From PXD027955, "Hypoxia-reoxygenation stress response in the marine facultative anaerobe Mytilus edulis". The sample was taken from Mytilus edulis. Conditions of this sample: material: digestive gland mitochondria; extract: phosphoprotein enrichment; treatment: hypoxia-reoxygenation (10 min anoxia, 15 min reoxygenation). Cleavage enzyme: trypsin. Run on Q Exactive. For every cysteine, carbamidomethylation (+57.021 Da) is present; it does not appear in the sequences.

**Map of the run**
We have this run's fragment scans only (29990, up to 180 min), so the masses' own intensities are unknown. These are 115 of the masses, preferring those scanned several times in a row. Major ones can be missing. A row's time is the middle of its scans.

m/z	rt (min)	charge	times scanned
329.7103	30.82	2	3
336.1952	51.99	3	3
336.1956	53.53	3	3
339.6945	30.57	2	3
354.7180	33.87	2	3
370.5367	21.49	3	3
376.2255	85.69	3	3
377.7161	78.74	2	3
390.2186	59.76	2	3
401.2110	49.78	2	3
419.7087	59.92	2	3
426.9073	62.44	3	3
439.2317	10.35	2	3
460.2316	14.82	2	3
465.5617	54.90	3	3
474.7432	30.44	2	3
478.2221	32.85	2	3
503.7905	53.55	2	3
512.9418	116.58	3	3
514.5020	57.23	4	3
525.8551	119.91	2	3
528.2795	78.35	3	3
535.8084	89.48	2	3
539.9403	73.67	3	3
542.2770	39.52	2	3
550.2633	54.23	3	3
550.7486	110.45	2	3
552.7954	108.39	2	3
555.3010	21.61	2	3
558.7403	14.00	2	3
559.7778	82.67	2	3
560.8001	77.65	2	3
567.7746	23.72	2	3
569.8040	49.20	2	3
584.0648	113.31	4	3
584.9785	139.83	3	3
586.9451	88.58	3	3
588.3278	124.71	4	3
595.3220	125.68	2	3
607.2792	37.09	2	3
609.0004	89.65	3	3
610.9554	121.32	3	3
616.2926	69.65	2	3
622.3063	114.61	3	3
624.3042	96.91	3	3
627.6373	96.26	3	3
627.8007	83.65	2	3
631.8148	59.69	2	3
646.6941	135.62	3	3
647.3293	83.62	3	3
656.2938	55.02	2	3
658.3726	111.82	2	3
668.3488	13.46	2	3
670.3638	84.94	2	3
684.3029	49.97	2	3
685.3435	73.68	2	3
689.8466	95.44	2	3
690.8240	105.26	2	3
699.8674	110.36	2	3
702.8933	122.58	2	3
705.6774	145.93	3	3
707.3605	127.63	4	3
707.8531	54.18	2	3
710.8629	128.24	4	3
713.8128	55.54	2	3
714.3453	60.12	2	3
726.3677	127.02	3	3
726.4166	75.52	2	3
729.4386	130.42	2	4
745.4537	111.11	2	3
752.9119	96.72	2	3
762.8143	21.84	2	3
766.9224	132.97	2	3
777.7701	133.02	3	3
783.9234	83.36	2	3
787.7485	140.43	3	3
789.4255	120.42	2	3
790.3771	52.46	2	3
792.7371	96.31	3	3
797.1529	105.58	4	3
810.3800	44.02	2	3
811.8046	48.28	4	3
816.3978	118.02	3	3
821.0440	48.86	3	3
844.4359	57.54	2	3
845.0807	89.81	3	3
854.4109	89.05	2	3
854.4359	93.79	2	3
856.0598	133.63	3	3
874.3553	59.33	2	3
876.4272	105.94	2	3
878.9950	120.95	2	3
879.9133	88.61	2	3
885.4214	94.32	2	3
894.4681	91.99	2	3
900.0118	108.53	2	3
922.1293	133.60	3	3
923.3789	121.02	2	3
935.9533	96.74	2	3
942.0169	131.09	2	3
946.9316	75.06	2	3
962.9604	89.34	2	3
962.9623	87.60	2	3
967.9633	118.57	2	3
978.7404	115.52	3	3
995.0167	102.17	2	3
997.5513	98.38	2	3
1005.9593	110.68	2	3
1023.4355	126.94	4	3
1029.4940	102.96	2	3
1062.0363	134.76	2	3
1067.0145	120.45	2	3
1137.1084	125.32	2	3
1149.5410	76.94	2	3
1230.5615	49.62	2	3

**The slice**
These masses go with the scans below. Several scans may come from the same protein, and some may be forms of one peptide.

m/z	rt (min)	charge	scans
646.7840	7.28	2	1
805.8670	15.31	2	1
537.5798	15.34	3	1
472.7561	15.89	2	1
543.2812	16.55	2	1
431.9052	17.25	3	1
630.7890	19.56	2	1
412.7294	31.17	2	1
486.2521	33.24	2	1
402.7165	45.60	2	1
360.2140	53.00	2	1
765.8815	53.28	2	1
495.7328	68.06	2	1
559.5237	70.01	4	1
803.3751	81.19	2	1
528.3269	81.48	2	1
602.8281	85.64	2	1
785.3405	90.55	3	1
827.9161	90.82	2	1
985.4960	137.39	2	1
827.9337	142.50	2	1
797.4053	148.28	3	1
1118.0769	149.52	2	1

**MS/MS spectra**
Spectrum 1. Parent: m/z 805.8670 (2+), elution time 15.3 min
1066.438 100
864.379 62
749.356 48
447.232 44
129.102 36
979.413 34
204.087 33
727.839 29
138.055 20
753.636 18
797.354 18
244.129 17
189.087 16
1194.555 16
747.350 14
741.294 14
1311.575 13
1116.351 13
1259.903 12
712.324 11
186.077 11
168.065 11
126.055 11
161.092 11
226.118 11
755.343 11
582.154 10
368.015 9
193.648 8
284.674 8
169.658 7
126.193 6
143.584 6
Fragment ions: 1066.438 (y10), 864.379 (y8), 447.232 (y4), 979.413 (y9), 797.354 (p-NH3(2+)), 244.129 (int(DK)), 189.087 (b2), 747.350 (b7), 161.092 (a2), 755.343 (y14(2+))
Proposed sequence: TSIDKSDTSNDANSR
Conf.: 99%
From: DNAI1 (MEDL_55957, A0A8S3UJ48)

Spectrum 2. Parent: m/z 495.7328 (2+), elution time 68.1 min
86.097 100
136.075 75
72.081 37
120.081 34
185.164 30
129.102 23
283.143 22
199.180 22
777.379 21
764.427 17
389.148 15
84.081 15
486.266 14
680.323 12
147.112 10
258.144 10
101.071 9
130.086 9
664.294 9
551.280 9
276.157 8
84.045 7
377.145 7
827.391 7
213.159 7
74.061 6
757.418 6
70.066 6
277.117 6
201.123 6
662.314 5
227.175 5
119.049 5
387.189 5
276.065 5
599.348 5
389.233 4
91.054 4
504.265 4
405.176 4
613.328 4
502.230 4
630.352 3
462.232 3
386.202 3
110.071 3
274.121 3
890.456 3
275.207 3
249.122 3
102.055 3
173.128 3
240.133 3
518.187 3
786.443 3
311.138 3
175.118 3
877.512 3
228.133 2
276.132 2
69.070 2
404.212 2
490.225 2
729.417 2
Fragment ions: 136.075 (immonium Y), 120.081 (immonium F), 129.102 (y1-H2O), 283.143 (a2), 84.081 (immonium K-NH3), 680.323 (y5), 147.112 (y1), 258.144 (y2-H2O), 101.071 (immonium Q), 130.086 (y1-NH3), 551.280 (y4), 276.157 (y2), 84.045 (immonium E-H2O), 827.391 (y6), 662.314 (y5-H2O), 387.189 (y3-NH3), 405.176 (int(EFQ)), 386.202 (y3-H2O), 102.055 (immonium E), 311.138 (b2), 404.212 (y3)
Proposed sequence: YFEFQEK
Conf.: 99%
From: Arp2/3 complex 34 kDa subunit (MEDL_25408, A0A8S3RYD9)
Likely also present: VILCDLEK (2+, m/z 495.27): 213.159 (b2), 504.265 (y4), 664.294 (y5), 777.379 (y6), 890.456 (y7)

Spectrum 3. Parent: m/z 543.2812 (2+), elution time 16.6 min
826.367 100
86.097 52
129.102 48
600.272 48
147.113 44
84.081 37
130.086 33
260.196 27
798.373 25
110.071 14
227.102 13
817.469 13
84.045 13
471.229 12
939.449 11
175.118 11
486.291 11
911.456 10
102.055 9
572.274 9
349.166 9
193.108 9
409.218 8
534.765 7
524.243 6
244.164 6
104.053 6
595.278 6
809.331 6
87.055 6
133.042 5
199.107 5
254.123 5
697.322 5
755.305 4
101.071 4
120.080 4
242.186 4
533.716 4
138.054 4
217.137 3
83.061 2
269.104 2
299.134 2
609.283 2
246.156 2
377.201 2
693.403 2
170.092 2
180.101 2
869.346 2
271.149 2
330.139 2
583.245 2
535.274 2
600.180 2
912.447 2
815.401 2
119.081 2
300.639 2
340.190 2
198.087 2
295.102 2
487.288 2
Fragment ions: 826.367 (b7), 86.097 (immonium L/I), 129.102 (y1-H2O), 600.272 (b5), 147.113 (y1), 84.081 (immonium K-NH3), 130.086 (y1-NH3), 260.196 (y2), 798.373 (a7), 227.102 (int(EP)), 84.045 (immonium E-H2O), 471.229 (b4), 939.449 (b8), 486.291 (y4), 911.456 (a8), 102.055 (immonium E), 572.274 (a5), 349.166 (b6(2+)), 534.765 (p-NH3(2+)), 87.055 (a1), 199.107 (int(EP-CO)), 254.123 (b2-NH3), 697.322 (b6), 242.186 (y2-H2O), 271.149 (b2), 583.245 (b5-NH3), 300.639 (b5(2+))
Proposed sequence: NRAEEPEIK
Conf.: 99%
From: ABCD3 (MEDL_44796, A0A8S3TNV2)

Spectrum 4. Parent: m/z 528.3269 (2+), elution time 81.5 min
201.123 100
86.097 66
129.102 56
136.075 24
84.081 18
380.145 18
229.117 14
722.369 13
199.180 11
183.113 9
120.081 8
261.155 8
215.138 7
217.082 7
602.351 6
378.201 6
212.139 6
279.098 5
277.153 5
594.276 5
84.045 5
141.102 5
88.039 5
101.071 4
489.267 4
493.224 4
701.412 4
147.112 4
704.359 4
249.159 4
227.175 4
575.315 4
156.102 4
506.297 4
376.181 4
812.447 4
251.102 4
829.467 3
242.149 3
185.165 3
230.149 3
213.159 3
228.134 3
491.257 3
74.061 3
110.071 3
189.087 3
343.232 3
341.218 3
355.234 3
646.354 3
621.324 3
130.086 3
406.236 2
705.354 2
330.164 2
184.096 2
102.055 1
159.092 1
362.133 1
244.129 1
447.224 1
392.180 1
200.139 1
Fragment ions: 86.097 (immonium L/I), 129.102 (y1-H2O), 84.081 (immonium K-NH3), 199.180 (a2), 261.155 (y2), 602.351 (y5), 84.045 (immonium Q-NH3), 88.039 (immonium D), 101.071 (immonium Q), 489.267 (y4), 701.412 (y6), 147.112 (y1), 227.175 (b2), 376.181 (y3), 812.447 (y7-NH3), 829.467 (y7), 341.218 (int(LQV)), 355.234 (b3), 130.086 (y1-NH3), 406.236 (y7-H2O(2+)), 244.129 (y2-NH3)
Proposed sequence: ILQVLLDNK
Conf.: 99%
From: Poly [ADP-ribose] polymerase (MEDL_43402, A0A8S3TGB5)

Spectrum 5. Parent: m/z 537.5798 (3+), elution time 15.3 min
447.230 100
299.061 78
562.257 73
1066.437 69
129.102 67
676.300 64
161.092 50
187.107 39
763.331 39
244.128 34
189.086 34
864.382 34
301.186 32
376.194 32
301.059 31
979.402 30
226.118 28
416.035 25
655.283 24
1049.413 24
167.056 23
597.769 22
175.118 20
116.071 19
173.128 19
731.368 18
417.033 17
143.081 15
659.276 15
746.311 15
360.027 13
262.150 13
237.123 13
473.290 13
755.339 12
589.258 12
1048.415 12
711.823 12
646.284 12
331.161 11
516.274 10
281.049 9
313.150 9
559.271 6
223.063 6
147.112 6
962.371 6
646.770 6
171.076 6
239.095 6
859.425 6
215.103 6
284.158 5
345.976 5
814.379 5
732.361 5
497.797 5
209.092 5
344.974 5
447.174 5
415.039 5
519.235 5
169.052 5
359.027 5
Same neutral mass as scan 1, at another charge and at about the same time. Recurring here: that scan's b2, y4, y8, y9, y10 and y14(2+).
Fragment ions: 447.230 (y4), 562.257 (y5), 1066.437 (y10), 676.300 (y6), 161.092 (a2), 763.331 (y7), 244.128 (int(DK)), 189.086 (b2), 864.382 (y8), 376.194 (y3), 979.402 (y9), 655.283 (y12(2+)), 1049.413 (y10-NH3), 597.769 (y11(2+)), 175.118 (y1), 659.276 (y6-NH3), 746.311 (y7-NH3), 262.150 (y2), 755.339 (y14(2+)), 589.258 (y11-NH3(2+)), 711.823 (y13(2+)), 646.284 (y12-H2O(2+)), 331.161 (int(DKS)), 313.150 (int(DKS-H2O)), 962.371 (y9-NH3), 646.770 (y12-NH3(2+)), 171.076 (b2-H2O), 284.158 (b3-H2O)
Proposed sequence: TSIDKSDTSNDANSR
Conf.: 99%
From: DNAI1 (MEDL_55957, A0A8S3UJ48)
Likely also present: DVQSQTNPGK (2+, m/z 537.26): 147.112 (y1), 215.103 (b2), 301.186 (y3), 516.274 (y5), 731.368 (y7), 859.425 (y8)

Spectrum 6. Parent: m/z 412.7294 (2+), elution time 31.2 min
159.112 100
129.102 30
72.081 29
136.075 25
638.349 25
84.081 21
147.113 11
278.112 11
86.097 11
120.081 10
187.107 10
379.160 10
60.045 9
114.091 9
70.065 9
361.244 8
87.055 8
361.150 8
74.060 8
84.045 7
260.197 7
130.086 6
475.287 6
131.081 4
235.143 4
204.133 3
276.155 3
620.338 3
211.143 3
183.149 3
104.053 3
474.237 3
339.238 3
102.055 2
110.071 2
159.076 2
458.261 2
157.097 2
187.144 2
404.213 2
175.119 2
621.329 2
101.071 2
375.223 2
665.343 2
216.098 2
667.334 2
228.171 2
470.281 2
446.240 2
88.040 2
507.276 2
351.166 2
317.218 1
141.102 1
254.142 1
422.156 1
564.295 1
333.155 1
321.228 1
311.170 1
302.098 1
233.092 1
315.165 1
Fragment ions: 159.112 (a2), 129.102 (y1-H2O), 72.081 (immonium V), 136.075 (immonium Y), 638.349 (y5), 84.081 (immonium K-NH3), 147.113 (y1), 278.112 (int(YN)), 86.097 (immonium L/I), 187.107 (b2), 379.160 (int(YNT)), 60.045 (a1), 361.244 (y3), 87.055 (immonium N), 361.150 (int(YNT-H2O)), 74.060 (immonium T), 260.197 (y2), 130.086 (y1-NH3), 475.287 (y4), 620.338 (y5-H2O), 458.261 (y4-NH3), 404.213 (p-NH3(2+)), 621.329 (y5-NH3), 216.098 (int(NT))
Proposed sequence: SVYNTLK
Conf.: 80%
From: NADH dehydrogenase [ubiquinone] 1 beta subcomplex subunit 5, mitochondrial (MEDL_55364, A0A8S3UKI9), if the peptide is right

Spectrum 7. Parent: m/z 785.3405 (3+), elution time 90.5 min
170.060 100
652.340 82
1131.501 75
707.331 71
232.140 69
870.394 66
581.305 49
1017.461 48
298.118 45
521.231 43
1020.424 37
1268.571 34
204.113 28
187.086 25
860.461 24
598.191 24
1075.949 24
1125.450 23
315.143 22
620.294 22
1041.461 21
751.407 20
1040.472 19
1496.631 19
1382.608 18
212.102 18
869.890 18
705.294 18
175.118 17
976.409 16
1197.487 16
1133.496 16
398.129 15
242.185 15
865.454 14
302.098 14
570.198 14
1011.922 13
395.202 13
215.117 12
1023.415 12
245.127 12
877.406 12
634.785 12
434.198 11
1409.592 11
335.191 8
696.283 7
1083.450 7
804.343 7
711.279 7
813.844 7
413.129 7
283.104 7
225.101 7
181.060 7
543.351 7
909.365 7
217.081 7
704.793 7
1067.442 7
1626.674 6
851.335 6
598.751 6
Fragment ions: 1131.501 (y10), 707.331 (y7), 232.140 (y2), 870.394 (y8), 1017.461 (y9), 298.118 (b2-NH3), 521.231 (y5), 1020.424 (y18(2+)), 1268.571 (y11), 1075.949 (y19-NH3(2+)), 315.143 (b2), 620.294 (y6), 1496.631 (y13), 1382.608 (y12), 869.890 (y15(2+)), 175.118 (y1), 976.409 (y17-NH3(2+)), 302.098 (int(ADD)), 1011.922 (y18-NH3(2+)), 215.117 (y2-NH3), 634.785 (y11(2+)), 434.198 (y4), 804.343 (y14-H2O(2+))
Proposed sequence: WQADDLENNHNFYSVSSDGR
Conf.: 99%
From: DNAI1 (MEDL_55957, A0A8S3UJ48)

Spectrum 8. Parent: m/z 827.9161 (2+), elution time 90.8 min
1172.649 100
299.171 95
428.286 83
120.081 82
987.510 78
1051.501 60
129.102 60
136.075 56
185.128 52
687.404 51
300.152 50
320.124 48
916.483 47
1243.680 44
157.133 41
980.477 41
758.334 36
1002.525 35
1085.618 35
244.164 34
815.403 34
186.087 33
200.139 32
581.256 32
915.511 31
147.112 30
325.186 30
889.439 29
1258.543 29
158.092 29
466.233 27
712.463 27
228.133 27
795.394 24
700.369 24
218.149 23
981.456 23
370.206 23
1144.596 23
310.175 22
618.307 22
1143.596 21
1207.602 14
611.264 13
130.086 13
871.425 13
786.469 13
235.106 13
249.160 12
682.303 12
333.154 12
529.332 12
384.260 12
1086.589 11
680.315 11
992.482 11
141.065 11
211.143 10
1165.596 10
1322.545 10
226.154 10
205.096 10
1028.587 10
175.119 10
Fragment ions: -
Proposed sequence: no confident match

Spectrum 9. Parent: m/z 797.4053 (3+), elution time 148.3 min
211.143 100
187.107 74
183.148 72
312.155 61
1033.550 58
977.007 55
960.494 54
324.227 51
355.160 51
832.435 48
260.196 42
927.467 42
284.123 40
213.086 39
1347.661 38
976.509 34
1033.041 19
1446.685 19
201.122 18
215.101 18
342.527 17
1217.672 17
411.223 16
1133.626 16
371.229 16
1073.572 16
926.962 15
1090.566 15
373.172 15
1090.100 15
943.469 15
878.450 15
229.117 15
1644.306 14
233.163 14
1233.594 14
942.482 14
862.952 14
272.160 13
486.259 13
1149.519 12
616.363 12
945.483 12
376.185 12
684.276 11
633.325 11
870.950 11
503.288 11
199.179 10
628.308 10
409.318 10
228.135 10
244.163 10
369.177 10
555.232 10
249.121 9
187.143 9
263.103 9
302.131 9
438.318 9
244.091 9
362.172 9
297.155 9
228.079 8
Fragment ions: 187.107 (a2), 312.155 (int(PDV)), 960.494 (y8), 355.160 (b4-H2O), 832.435 (y7), 260.196 (y2), 284.123 (b3-H2O), 1347.661 (y11), 215.101 (b2), 411.223 (int(PDVV)), 371.229 (y3-H2O), 1073.572 (y9), 373.172 (b4), 943.469 (y8-NH3), 1233.594 (y10), 942.482 (y8-H2O), 272.160 (int(SAL)), 486.259 (b5), 616.363 (y5), 633.325 (b6), 302.131 (b3)
Proposed sequence: DVSALFPDVVNCIQTDNLELK
Conf.: 99%
From: AP complex subunit beta (MEDL_9246, A0A8S3QFL2)

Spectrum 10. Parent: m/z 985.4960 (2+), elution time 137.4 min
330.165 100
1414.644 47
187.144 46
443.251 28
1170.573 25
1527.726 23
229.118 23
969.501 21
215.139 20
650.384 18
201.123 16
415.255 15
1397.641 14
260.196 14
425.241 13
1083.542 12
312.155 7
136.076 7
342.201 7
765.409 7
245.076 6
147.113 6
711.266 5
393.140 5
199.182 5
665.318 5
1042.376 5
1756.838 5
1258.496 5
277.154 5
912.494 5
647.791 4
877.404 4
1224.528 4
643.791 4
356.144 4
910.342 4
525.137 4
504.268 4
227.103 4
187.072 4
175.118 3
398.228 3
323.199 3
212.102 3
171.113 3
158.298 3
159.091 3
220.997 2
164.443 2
Fragment ions: 330.165 (b3), 1414.644 (y12), 187.144 (a2), 443.251 (b4), 1170.573 (y10), 1527.726 (y13), 229.118 (int(LD)), 969.501 (y8), 215.139 (b2), 650.384 (y5), 201.123 (int(LD-CO)), 415.255 (a4), 260.196 (y2), 425.241 (b4-H2O), 1083.542 (y9), 312.155 (b3-H2O), 136.076 (immonium Y), 342.201 (int(LDL)), 765.409 (y6), 245.076 (int(DE)), 147.113 (y1), 393.140 (int(DNY)), 277.154 (int(YI))
Proposed sequence: TLDLIDESNGFDNYILK
Conf.: 99%
From: Large ribosomal subunit protein bL28m (MEDL_50776, A0A8S3TXT4)

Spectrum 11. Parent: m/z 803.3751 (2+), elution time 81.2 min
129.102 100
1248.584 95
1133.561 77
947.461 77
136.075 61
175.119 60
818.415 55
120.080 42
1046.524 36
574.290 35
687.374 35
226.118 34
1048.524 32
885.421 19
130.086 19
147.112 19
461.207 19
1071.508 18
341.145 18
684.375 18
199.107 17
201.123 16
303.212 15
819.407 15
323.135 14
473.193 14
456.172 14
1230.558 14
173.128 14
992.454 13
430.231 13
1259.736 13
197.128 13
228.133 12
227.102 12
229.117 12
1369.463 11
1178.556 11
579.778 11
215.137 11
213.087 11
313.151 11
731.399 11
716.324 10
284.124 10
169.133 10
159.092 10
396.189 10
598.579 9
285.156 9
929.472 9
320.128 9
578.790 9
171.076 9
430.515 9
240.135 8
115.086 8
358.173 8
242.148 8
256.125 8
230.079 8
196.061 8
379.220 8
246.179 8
Fragment ions: 1248.584 (y11), 1133.561 (y10), 947.461 (y8), 175.119 (y1), 818.415 (y7), 1046.524 (y9), 574.290 (y5), 687.374 (y6), 461.207 (y4), 341.145 (b3-NH3), 201.123 (int(VE-CO)), 473.193 (b4), 456.172 (b4-NH3), 1230.558 (y11-H2O), 430.231 (int(KDSV)), 229.117 (int(VE)), 716.324 (b13(2+)), 285.156 (int(IGN)), 358.173 (b3), 230.079 (b2)
Proposed sequence: DNKDSVEMIIGNDR
Conf.: 90%
From: Poly [ADP-ribose] polymerase (MEDL_43402, A0A8S3TGB5)

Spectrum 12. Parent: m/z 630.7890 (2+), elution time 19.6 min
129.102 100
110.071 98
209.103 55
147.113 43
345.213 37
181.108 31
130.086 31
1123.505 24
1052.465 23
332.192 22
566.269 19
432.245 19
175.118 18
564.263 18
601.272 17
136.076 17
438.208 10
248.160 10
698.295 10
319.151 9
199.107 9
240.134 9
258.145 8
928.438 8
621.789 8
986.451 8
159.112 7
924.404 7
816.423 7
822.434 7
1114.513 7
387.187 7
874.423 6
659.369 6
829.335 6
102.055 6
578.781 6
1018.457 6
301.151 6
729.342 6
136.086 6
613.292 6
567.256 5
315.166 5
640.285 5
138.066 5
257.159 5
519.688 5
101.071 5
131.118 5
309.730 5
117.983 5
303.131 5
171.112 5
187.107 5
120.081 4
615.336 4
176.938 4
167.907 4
Fragment ions: 129.102 (y1-H2O), 110.071 (immonium H), 209.103 (b2), 147.113 (y1), 345.213 (y3), 181.108 (a2), 130.086 (y1-NH3), 1123.505 (y10), 1052.465 (y9), 432.245 (y4), 438.208 (b4), 248.160 (y2), 698.295 (b6), 319.151 (b3-H2O), 199.107 (int(PT)), 621.789 (p-H2O(2+)), 924.404 (y8), 829.335 (b7), 102.055 (immonium E), 301.151 (int(AQT)), 567.256 (b5), 101.071 (immonium Q), 171.112 (int(PT-CO))
Proposed sequence: HAQTEMMSPTK
Conf.: 99%
From: Uncharacterized protein (MEDL_52390, A0A8S3U9A4)

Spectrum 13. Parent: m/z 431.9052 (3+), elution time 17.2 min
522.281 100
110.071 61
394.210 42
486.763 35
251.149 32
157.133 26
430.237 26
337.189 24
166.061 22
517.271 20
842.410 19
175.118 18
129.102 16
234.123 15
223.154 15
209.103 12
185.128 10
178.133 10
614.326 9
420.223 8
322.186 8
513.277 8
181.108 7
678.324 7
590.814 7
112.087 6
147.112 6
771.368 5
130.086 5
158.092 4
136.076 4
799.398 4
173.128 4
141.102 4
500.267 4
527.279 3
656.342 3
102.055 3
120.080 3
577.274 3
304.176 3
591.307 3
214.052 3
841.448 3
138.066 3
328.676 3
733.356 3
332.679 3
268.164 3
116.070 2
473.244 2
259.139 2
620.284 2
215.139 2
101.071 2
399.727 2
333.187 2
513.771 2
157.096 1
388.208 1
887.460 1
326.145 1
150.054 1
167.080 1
Fragment ions: 522.281 (y10(2+)), 110.071 (immonium H), 394.210 (y11(3+)), 486.763 (y9(2+)), 251.149 (b2), 157.133 (int(AI-CO)), 337.189 (y6(2+)), 517.271 (y5), 842.410 (y8-NH3), 175.118 (y1), 223.154 (a2), 209.103 (int(HA)), 185.128 (int(AI)), 420.223 (y4), 322.186 (b3), 513.277 (y10-H2O(2+)), 181.108 (int(HA-CO)), 590.814 (y11(2+)), 112.087 (immonium R-NH3), 771.368 (y7-NH3), 158.092 (y1-NH3), 656.342 (y6-NH3), 304.176 (b3-H2O), 328.676 (y6-NH3(2+)), 259.139 (y5(2+)), 333.187 (y3), 513.771 (y10-NH3(2+))
Proposed sequence: LHAIADRPSGTR
Conf.: 99%
From: Uncharacterized protein (MEDL_52390, A0A8S3U9A4)

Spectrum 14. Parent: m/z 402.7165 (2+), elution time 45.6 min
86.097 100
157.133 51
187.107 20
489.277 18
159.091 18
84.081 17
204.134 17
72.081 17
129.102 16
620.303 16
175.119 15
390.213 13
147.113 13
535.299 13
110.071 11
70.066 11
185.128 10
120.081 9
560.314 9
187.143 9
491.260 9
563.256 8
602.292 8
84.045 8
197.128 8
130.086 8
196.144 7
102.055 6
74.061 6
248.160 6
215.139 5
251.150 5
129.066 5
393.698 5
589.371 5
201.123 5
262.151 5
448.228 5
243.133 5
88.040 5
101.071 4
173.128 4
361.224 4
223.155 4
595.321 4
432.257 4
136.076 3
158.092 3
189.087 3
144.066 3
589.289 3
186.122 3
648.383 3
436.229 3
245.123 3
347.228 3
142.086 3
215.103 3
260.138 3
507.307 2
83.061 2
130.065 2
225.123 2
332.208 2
Fragment ions: 86.097 (immonium L/I), 157.133 (a2), 187.107 (y2-NH3), 159.091 (immonium W), 84.081 (immonium K-NH3), 204.134 (y2), 129.102 (y1-H2O), 620.303 (y5), 390.213 (y3), 147.113 (y1), 185.128 (b2), 491.260 (y4), 602.292 (y5-H2O), 84.045 (immonium E-H2O), 130.086 (y1-NH3), 102.055 (immonium E), 74.061 (immonium T), 215.139 (int(LE-CO)), 243.133 (int(LE)), 186.122 (y2-H2O), 225.123 (int(LE-H2O))
Proposed sequence: ALETWGK
Conf.: 98%
From: Poly [ADP-ribose] polymerase (MEDL_43402, A0A8S3TGB5)

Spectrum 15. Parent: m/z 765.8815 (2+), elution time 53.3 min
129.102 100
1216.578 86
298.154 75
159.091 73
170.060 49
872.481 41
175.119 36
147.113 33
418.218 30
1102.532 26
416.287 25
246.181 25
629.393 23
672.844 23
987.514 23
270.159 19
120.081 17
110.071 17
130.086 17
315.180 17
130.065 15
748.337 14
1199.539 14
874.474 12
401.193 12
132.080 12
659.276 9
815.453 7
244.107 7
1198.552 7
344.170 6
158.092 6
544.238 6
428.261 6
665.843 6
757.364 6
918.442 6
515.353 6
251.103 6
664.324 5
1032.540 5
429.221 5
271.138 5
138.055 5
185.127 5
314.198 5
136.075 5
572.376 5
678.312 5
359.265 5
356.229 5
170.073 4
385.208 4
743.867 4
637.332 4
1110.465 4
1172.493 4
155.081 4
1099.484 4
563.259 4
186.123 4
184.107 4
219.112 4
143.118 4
Fragment ions: 129.102 (y1-H2O), 1216.578 (y13), 298.154 (b2-NH3), 159.091 (immonium W), 872.481 (y10), 147.113 (y1), 1102.532 (y12), 416.287 (y4), 246.181 (y2), 629.393 (y7), 672.844 (y14(2+)), 987.514 (y11), 130.086 (y1-NH3), 315.180 (b2), 1199.539 (y13-NH3), 659.276 (b5), 815.453 (y9), 1198.552 (y13-H2O), 757.364 (p-NH3(2+)), 515.353 (y5), 664.324 (y14-NH3(2+)), 429.221 (b3), 271.138 (int(GGVG)), 572.376 (y6), 359.265 (y3), 1172.493 (b12)
Proposed sequence: WKNDDGGEGGVGLVK
Conf.: 99%
From: Poly [ADP-ribose] polymerase (MEDL_43402, A0A8S3TGB5)

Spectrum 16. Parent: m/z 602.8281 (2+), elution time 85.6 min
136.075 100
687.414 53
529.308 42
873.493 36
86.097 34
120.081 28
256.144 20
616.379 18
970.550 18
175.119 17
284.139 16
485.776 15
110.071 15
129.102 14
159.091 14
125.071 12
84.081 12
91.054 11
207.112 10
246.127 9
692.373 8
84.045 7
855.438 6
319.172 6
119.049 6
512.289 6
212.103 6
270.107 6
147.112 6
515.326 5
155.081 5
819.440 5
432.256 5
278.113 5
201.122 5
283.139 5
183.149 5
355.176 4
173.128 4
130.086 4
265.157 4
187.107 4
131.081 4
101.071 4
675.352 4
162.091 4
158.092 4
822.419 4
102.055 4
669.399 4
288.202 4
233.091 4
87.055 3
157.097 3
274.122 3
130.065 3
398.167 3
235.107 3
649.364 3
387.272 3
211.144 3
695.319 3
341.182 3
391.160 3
Fragment ions: 687.414 (y6), 873.493 (y7), 86.097 (immonium L/I), 120.081 (immonium F), 616.379 (y5), 970.550 (y8), 175.119 (y1), 485.776 (y8(2+)), 159.091 (immonium W), 207.112 (a2), 84.045 (immonium Q-NH3), 515.326 (y4), 355.176 (int(PWA)), 101.071 (immonium Q), 158.092 (y1-NH3), 669.399 (y6-H2O), 288.202 (y2), 235.107 (b2), 387.272 (y3)
Proposed sequence: FSPWATQVIR
Conf.: 99%
From: Alpha-mannosidase (MEDL_35784, A0A8S3SUM0)

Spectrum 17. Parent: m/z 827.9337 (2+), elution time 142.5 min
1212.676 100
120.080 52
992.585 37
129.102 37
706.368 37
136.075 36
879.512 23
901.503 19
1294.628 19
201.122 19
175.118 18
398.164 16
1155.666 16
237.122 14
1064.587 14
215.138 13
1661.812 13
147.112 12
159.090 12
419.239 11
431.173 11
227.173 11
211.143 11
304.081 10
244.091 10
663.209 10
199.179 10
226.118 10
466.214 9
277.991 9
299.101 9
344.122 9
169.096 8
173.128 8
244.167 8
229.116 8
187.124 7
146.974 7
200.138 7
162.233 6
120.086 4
Fragment ions: 1212.676 (y10), 120.080 (immonium F), 992.585 (y8), 136.075 (immonium Y), 879.512 (y7), 175.118 (y1), 1155.666 (y9), 215.138 (int(IT)), 419.239 (y3), 344.122 (b4)
Proposed sequence: GGDNVGYITFVLFPR
Conf.: 99%
From: Arp2/3 complex 34 kDa subunit (MEDL_25408, A0A8S3RYD9)

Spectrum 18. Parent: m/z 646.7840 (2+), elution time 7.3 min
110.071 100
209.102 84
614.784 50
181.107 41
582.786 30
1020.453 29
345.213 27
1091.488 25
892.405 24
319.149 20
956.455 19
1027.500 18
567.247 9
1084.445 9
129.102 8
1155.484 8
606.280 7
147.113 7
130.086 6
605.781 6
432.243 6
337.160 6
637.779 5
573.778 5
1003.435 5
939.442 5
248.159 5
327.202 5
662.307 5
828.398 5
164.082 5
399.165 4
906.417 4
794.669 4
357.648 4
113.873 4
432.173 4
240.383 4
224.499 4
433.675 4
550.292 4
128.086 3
Against scan 12, the neutral mass is about 31.99 Da heavier. The peaks in common include that scan's b2, b5, y1, y2, y3 and y4. Shifted by that mass: that scan's y9 to 1084.445, y10 to 1155.484.
Fragment ions: 110.071 (immonium H), 209.102 (b2), 614.784 (p-CH4SO(2+)), 181.107 (a2), 345.213 (y3), 892.405 (y8-CH4SO), 319.149 (b3-H2O), 567.247 (b5), 1084.445 (y9), 129.102 (y1-H2O), 1155.484 (y10), 147.113 (y1), 130.086 (y1-NH3), 432.243 (y4), 337.160 (b3), 637.779 (p-H2O(2+)), 248.159 (y2), 327.202 (y3-H2O), 357.648 (b6(2+))
Proposed sequence: HAQTEM[Oxidation]M[Oxidation]SPTK
Conf.: 99%
From: Uncharacterized protein (MEDL_52390, A0A8S3U9A4)

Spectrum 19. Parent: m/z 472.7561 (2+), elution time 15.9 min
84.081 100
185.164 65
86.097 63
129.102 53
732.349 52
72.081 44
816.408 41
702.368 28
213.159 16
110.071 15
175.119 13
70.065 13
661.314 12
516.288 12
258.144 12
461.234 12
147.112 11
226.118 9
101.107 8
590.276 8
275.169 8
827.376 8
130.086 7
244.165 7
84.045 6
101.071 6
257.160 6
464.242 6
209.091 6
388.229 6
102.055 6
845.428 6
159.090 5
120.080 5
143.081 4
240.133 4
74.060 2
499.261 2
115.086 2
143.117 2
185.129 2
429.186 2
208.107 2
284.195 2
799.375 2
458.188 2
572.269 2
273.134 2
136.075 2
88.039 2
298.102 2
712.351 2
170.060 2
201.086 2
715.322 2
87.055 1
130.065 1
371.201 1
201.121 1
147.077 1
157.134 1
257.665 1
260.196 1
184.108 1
Fragment ions: 84.081 (immonium K-NH3), 185.164 (a2), 86.097 (immonium L/I), 129.102 (y1-H2O), 732.349 (y7), 72.081 (immonium V), 213.159 (b2), 661.314 (y6), 258.144 (y2-NH3), 461.234 (y4), 147.112 (y1), 101.107 (immonium K), 590.276 (y5), 275.169 (y2), 130.086 (y1-NH3), 84.045 (immonium E-H2O), 101.071 (immonium Q), 257.160 (y2-H2O), 464.242 (p-NH3(2+)), 102.055 (immonium E), 845.428 (y8), 143.081 (int(AA)), 115.086 (int(AA-CO)), 185.129 (int(IA)), 284.195 (b3), 572.269 (y5-H2O), 201.086 (int(AE)), 715.322 (y7-NH3), 157.134 (int(IA-CO))
Proposed sequence: VIAAEGEQK
Conf.: 70%
Next best: VLAAEGEQK - 30%
From: STOM (MEDL_7765, A0A8S3QC09)

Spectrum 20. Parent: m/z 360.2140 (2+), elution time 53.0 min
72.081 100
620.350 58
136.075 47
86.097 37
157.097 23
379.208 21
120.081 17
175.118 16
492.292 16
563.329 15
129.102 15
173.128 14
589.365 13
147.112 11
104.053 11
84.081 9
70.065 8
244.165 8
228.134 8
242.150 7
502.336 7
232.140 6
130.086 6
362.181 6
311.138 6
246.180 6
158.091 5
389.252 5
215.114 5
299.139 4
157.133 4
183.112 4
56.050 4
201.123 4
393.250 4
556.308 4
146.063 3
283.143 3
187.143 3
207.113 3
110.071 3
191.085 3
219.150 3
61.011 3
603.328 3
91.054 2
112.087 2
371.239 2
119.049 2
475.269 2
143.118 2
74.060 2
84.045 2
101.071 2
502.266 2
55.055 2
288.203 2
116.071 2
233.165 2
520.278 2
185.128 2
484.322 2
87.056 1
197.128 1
Fragment ions: 72.081 (immonium V), 620.350 (y6), 86.097 (immonium L/I), 157.097 (b2), 379.208 (y3), 120.081 (immonium F), 175.118 (y1), 492.292 (y4), 563.329 (y5), 129.102 (a2), 228.134 (b3), 242.150 (int(GAL)), 232.140 (y2), 362.181 (y3-NH3), 158.091 (y1-NH3), 215.114 (y2-NH3), 157.133 (int(AL-CO)), 603.328 (y6-NH3), 112.087 (immonium R-NH3), 475.269 (y4-NH3), 185.128 (int(AL))
Proposed sequence: VGALFGR
Conf.: 99%
From: Poly [ADP-ribose] polymerase (MEDL_43402, A0A8S3TGB5)

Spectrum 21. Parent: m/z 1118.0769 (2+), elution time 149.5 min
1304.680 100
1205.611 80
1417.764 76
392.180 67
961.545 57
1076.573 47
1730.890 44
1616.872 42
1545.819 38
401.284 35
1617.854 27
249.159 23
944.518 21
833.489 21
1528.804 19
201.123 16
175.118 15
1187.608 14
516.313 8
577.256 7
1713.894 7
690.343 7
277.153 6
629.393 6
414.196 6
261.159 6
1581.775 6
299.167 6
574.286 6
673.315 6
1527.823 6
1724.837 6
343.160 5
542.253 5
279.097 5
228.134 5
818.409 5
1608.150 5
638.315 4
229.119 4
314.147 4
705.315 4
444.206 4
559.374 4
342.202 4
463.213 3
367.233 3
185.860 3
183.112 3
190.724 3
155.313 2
Fragment ions: 1304.680 (y11), 1205.611 (y10), 1417.764 (y12), 392.180 (b3), 961.545 (y8), 1076.573 (y9), 1730.890 (y15), 1616.872 (y14), 1545.819 (y13), 401.284 (y3), 249.159 (a2), 944.518 (y8-NH3), 833.489 (y7), 1528.804 (y13-NH3), 201.123 (int(DI-CO)), 175.118 (y1), 1187.608 (y10-H2O), 516.313 (y4), 1713.894 (y15-NH3), 690.343 (b6), 277.153 (b2), 629.393 (y5), 414.196 (int(DINA)), 261.159 (int(FL)), 673.315 (b6-NH3), 1527.823 (y13-H2O), 343.160 (int(DIN)), 279.097 (int(YD)), 228.134 (int(IN)), 818.409 (b7), 229.119 (int(DI)), 314.147 (int(NAQ)), 342.202 (int(LVE))
Proposed sequence: LYDINAQLVEDQGFLDLLR
Conf.: 90%
From: AP complex subunit beta (MEDL_9246, A0A8S3QFL2)

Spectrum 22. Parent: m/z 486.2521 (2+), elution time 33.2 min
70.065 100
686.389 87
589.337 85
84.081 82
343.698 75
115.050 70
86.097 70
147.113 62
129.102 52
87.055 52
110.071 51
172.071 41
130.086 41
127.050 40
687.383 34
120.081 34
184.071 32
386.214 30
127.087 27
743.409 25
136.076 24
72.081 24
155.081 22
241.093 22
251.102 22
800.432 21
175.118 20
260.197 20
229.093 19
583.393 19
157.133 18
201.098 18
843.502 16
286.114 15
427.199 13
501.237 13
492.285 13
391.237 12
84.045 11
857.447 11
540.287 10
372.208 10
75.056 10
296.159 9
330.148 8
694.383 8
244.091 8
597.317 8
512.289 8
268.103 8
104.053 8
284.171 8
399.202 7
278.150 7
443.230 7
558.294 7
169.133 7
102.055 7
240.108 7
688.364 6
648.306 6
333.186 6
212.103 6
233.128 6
Fragment ions: 70.065 (immonium P), 686.389 (y6), 589.337 (y5), 84.081 (immonium K-NH3), 343.698 (y6(2+)), 115.050 (b2), 86.097 (immonium L/I), 147.113 (y1), 129.102 (y1-H2O), 87.055 (a2), 172.071 (b3), 130.086 (y1-NH3), 127.087 (int(GP-CO)), 743.409 (y7), 155.081 (int(GP)), 800.432 (y8), 260.197 (y2), 229.093 (b4), 201.098 (a4), 286.114 (b5), 427.199 (int(PPTM)), 492.285 (y4), 391.237 (y3), 857.447 (y9), 540.287 (int(PPTMI)), 372.208 (y7(2+)), 296.159 (int(PPT)), 330.148 (int(PTM)), 268.103 (b5-H2O), 104.053 (immonium M), 278.150 (int(PPT-H2O)), 443.230 (int(PTMI)), 212.103 (int(GGP))
Proposed sequence: GGGGGPPTMIK
Conf.: 99%
From: NADH dehydrogenase [ubiquinone] 1 beta subcomplex subunit 5, mitochondrial (MEDL_55364, A0A8S3UKI9)

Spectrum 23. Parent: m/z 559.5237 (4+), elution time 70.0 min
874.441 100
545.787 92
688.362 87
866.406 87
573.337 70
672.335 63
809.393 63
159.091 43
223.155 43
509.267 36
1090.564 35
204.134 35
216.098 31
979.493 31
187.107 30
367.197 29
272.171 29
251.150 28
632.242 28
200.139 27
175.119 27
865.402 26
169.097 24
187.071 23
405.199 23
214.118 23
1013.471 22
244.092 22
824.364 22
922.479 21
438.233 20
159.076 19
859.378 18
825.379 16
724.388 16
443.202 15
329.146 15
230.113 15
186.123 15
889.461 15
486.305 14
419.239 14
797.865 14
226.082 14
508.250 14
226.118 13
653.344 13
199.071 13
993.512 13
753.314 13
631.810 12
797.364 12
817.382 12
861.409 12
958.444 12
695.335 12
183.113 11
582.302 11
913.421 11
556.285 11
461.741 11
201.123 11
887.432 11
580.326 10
Fragment ions: 545.787 (y10(2+)), 672.335 (y6), 809.393 (y7), 509.267 (y5), 1090.564 (y10), 204.134 (y2), 187.107 (y2-NH3), 367.197 (y3), 187.071 (b2), 405.199 (y7(2+)), 922.479 (y8), 438.233 (y4), 159.076 (a2), 443.202 (int(HYAA)), 329.146 (int(DVN)), 186.123 (y2-H2O), 419.239 (int(PALH)), 797.865 (y15(2+) M+1), 653.344 (int(PALHYA)), 993.512 (y9), 631.810 (y12(2+)), 797.364 (y15(2+)), 861.409 (y16(2+)), 582.302 (int(PALHY)), 461.741 (y8(2+))
Proposed sequence: ADVNIKDSEGDPALHYAAYGK isolated at M+1
Conf.: 95%
From: Poly [ADP-ribose] polymerase (MEDL_43402, A0A8S3TGB5)

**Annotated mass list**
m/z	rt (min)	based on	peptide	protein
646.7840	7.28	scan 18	HAQTEM[Oxidation]M[Oxidation]SPTK	Uncharacterized protein (A0A8S3U9A4)
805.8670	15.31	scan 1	TSIDKSDTSNDANSR	DNAI1 (A0A8S3UJ48)
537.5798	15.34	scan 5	TSIDKSDTSNDANSR	DNAI1 (A0A8S3UJ48)
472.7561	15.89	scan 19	VIAAEGEQK (I or L uncertain)	STOM (A0A8S3QC09)
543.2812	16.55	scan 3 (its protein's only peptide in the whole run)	NRAEEPEIK	ABCD3 (A0A8S3TNV2) (rests on one peptide)
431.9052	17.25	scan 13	LHAIADRPSGTR	Uncharacterized protein (A0A8S3U9A4)
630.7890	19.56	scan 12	HAQTEMMSPTK	Uncharacterized protein (A0A8S3U9A4)
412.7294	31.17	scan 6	SVYNTLK (uncertain)	NADH dehydrogenase [ubiquinone] 1 beta subcomplex subunit 5, mitochondrial (A0A8S3UKI9), if the peptide is right
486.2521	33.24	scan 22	GGGGGPPTMIK	NADH dehydrogenase [ubiquinone] 1 beta subcomplex subunit 5, mitochondrial (A0A8S3UKI9)
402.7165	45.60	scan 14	ALETWGK	Poly [ADP-ribose] polymerase (A0A8S3TGB5)
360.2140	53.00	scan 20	VGALFGR	Poly [ADP-ribose] polymerase (A0A8S3TGB5)
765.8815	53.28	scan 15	WKNDDGGEGGVGLVK	Poly [ADP-ribose] polymerase (A0A8S3TGB5)
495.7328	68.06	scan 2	YFEFQEK	Arp2/3 complex 34 kDa subunit (A0A8S3RYD9)
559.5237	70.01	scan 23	ADVNIKDSEGDPALHYAAYGK isolated at M+1	Poly [ADP-ribose] polymerase (A0A8S3TGB5)
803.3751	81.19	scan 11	DNKDSVEMIIGNDR	Poly [ADP-ribose] polymerase (A0A8S3TGB5)
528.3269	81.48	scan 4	ILQVLLDNK	Poly [ADP-ribose] polymerase (A0A8S3TGB5)
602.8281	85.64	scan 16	FSPWATQVIR	Alpha-mannosidase (A0A8S3SUM0)
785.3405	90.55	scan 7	WQADDLENNHNFYSVSSDGR	DNAI1 (A0A8S3UJ48)
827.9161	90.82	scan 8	unknown	-
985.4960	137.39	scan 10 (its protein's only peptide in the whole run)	TLDLIDESNGFDNYILK	Large ribosomal subunit protein bL28m (A0A8S3TXT4) (rests on one peptide)
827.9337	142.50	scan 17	GGDNVGYITFVLFPR	Arp2/3 complex 34 kDa subunit (A0A8S3RYD9)
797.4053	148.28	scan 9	DVSALFPDVVNCIQTDNLELK	AP complex subunit beta (A0A8S3QFL2)
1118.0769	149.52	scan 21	LYDINAQLVEDQGFLDLLR	AP complex subunit beta (A0A8S3QFL2)

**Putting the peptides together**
- Scans 1, 5 and 7: 2 peptides of DNAI1 (MEDL_55957, A0A8S3UJ48). These scans cover residues 450-469 and 584-598 of its 731 residues.
- Scans 2 and 17: 2 peptides of Arp2/3 complex 34 kDa subunit (MEDL_25408, A0A8S3RYD9). These scans cover residues 128-134 and 216-230 of its 299 residues.
- Scans 4, 11, 14, 15, 20 and 23: 6 peptides of Poly [ADP-ribose] polymerase (MEDL_43402, A0A8S3TGB5). These scans cover residues 188-209, 529-549, 553-561, 1384-1397 and 1652-1658 of its 1746 residues.
- Scans 9 and 21: 2 peptides of AP complex subunit beta (MEDL_9246, A0A8S3QFL2). These scans cover residues 46-66 and 148-166 of its 941 residues.
- Scans 12, 13 and 18: 2 peptides of Uncharacterized protein (MEDL_52390, A0A8S3U9A4). These scans cover residues 115-125 and 181-192 of its 353 residues.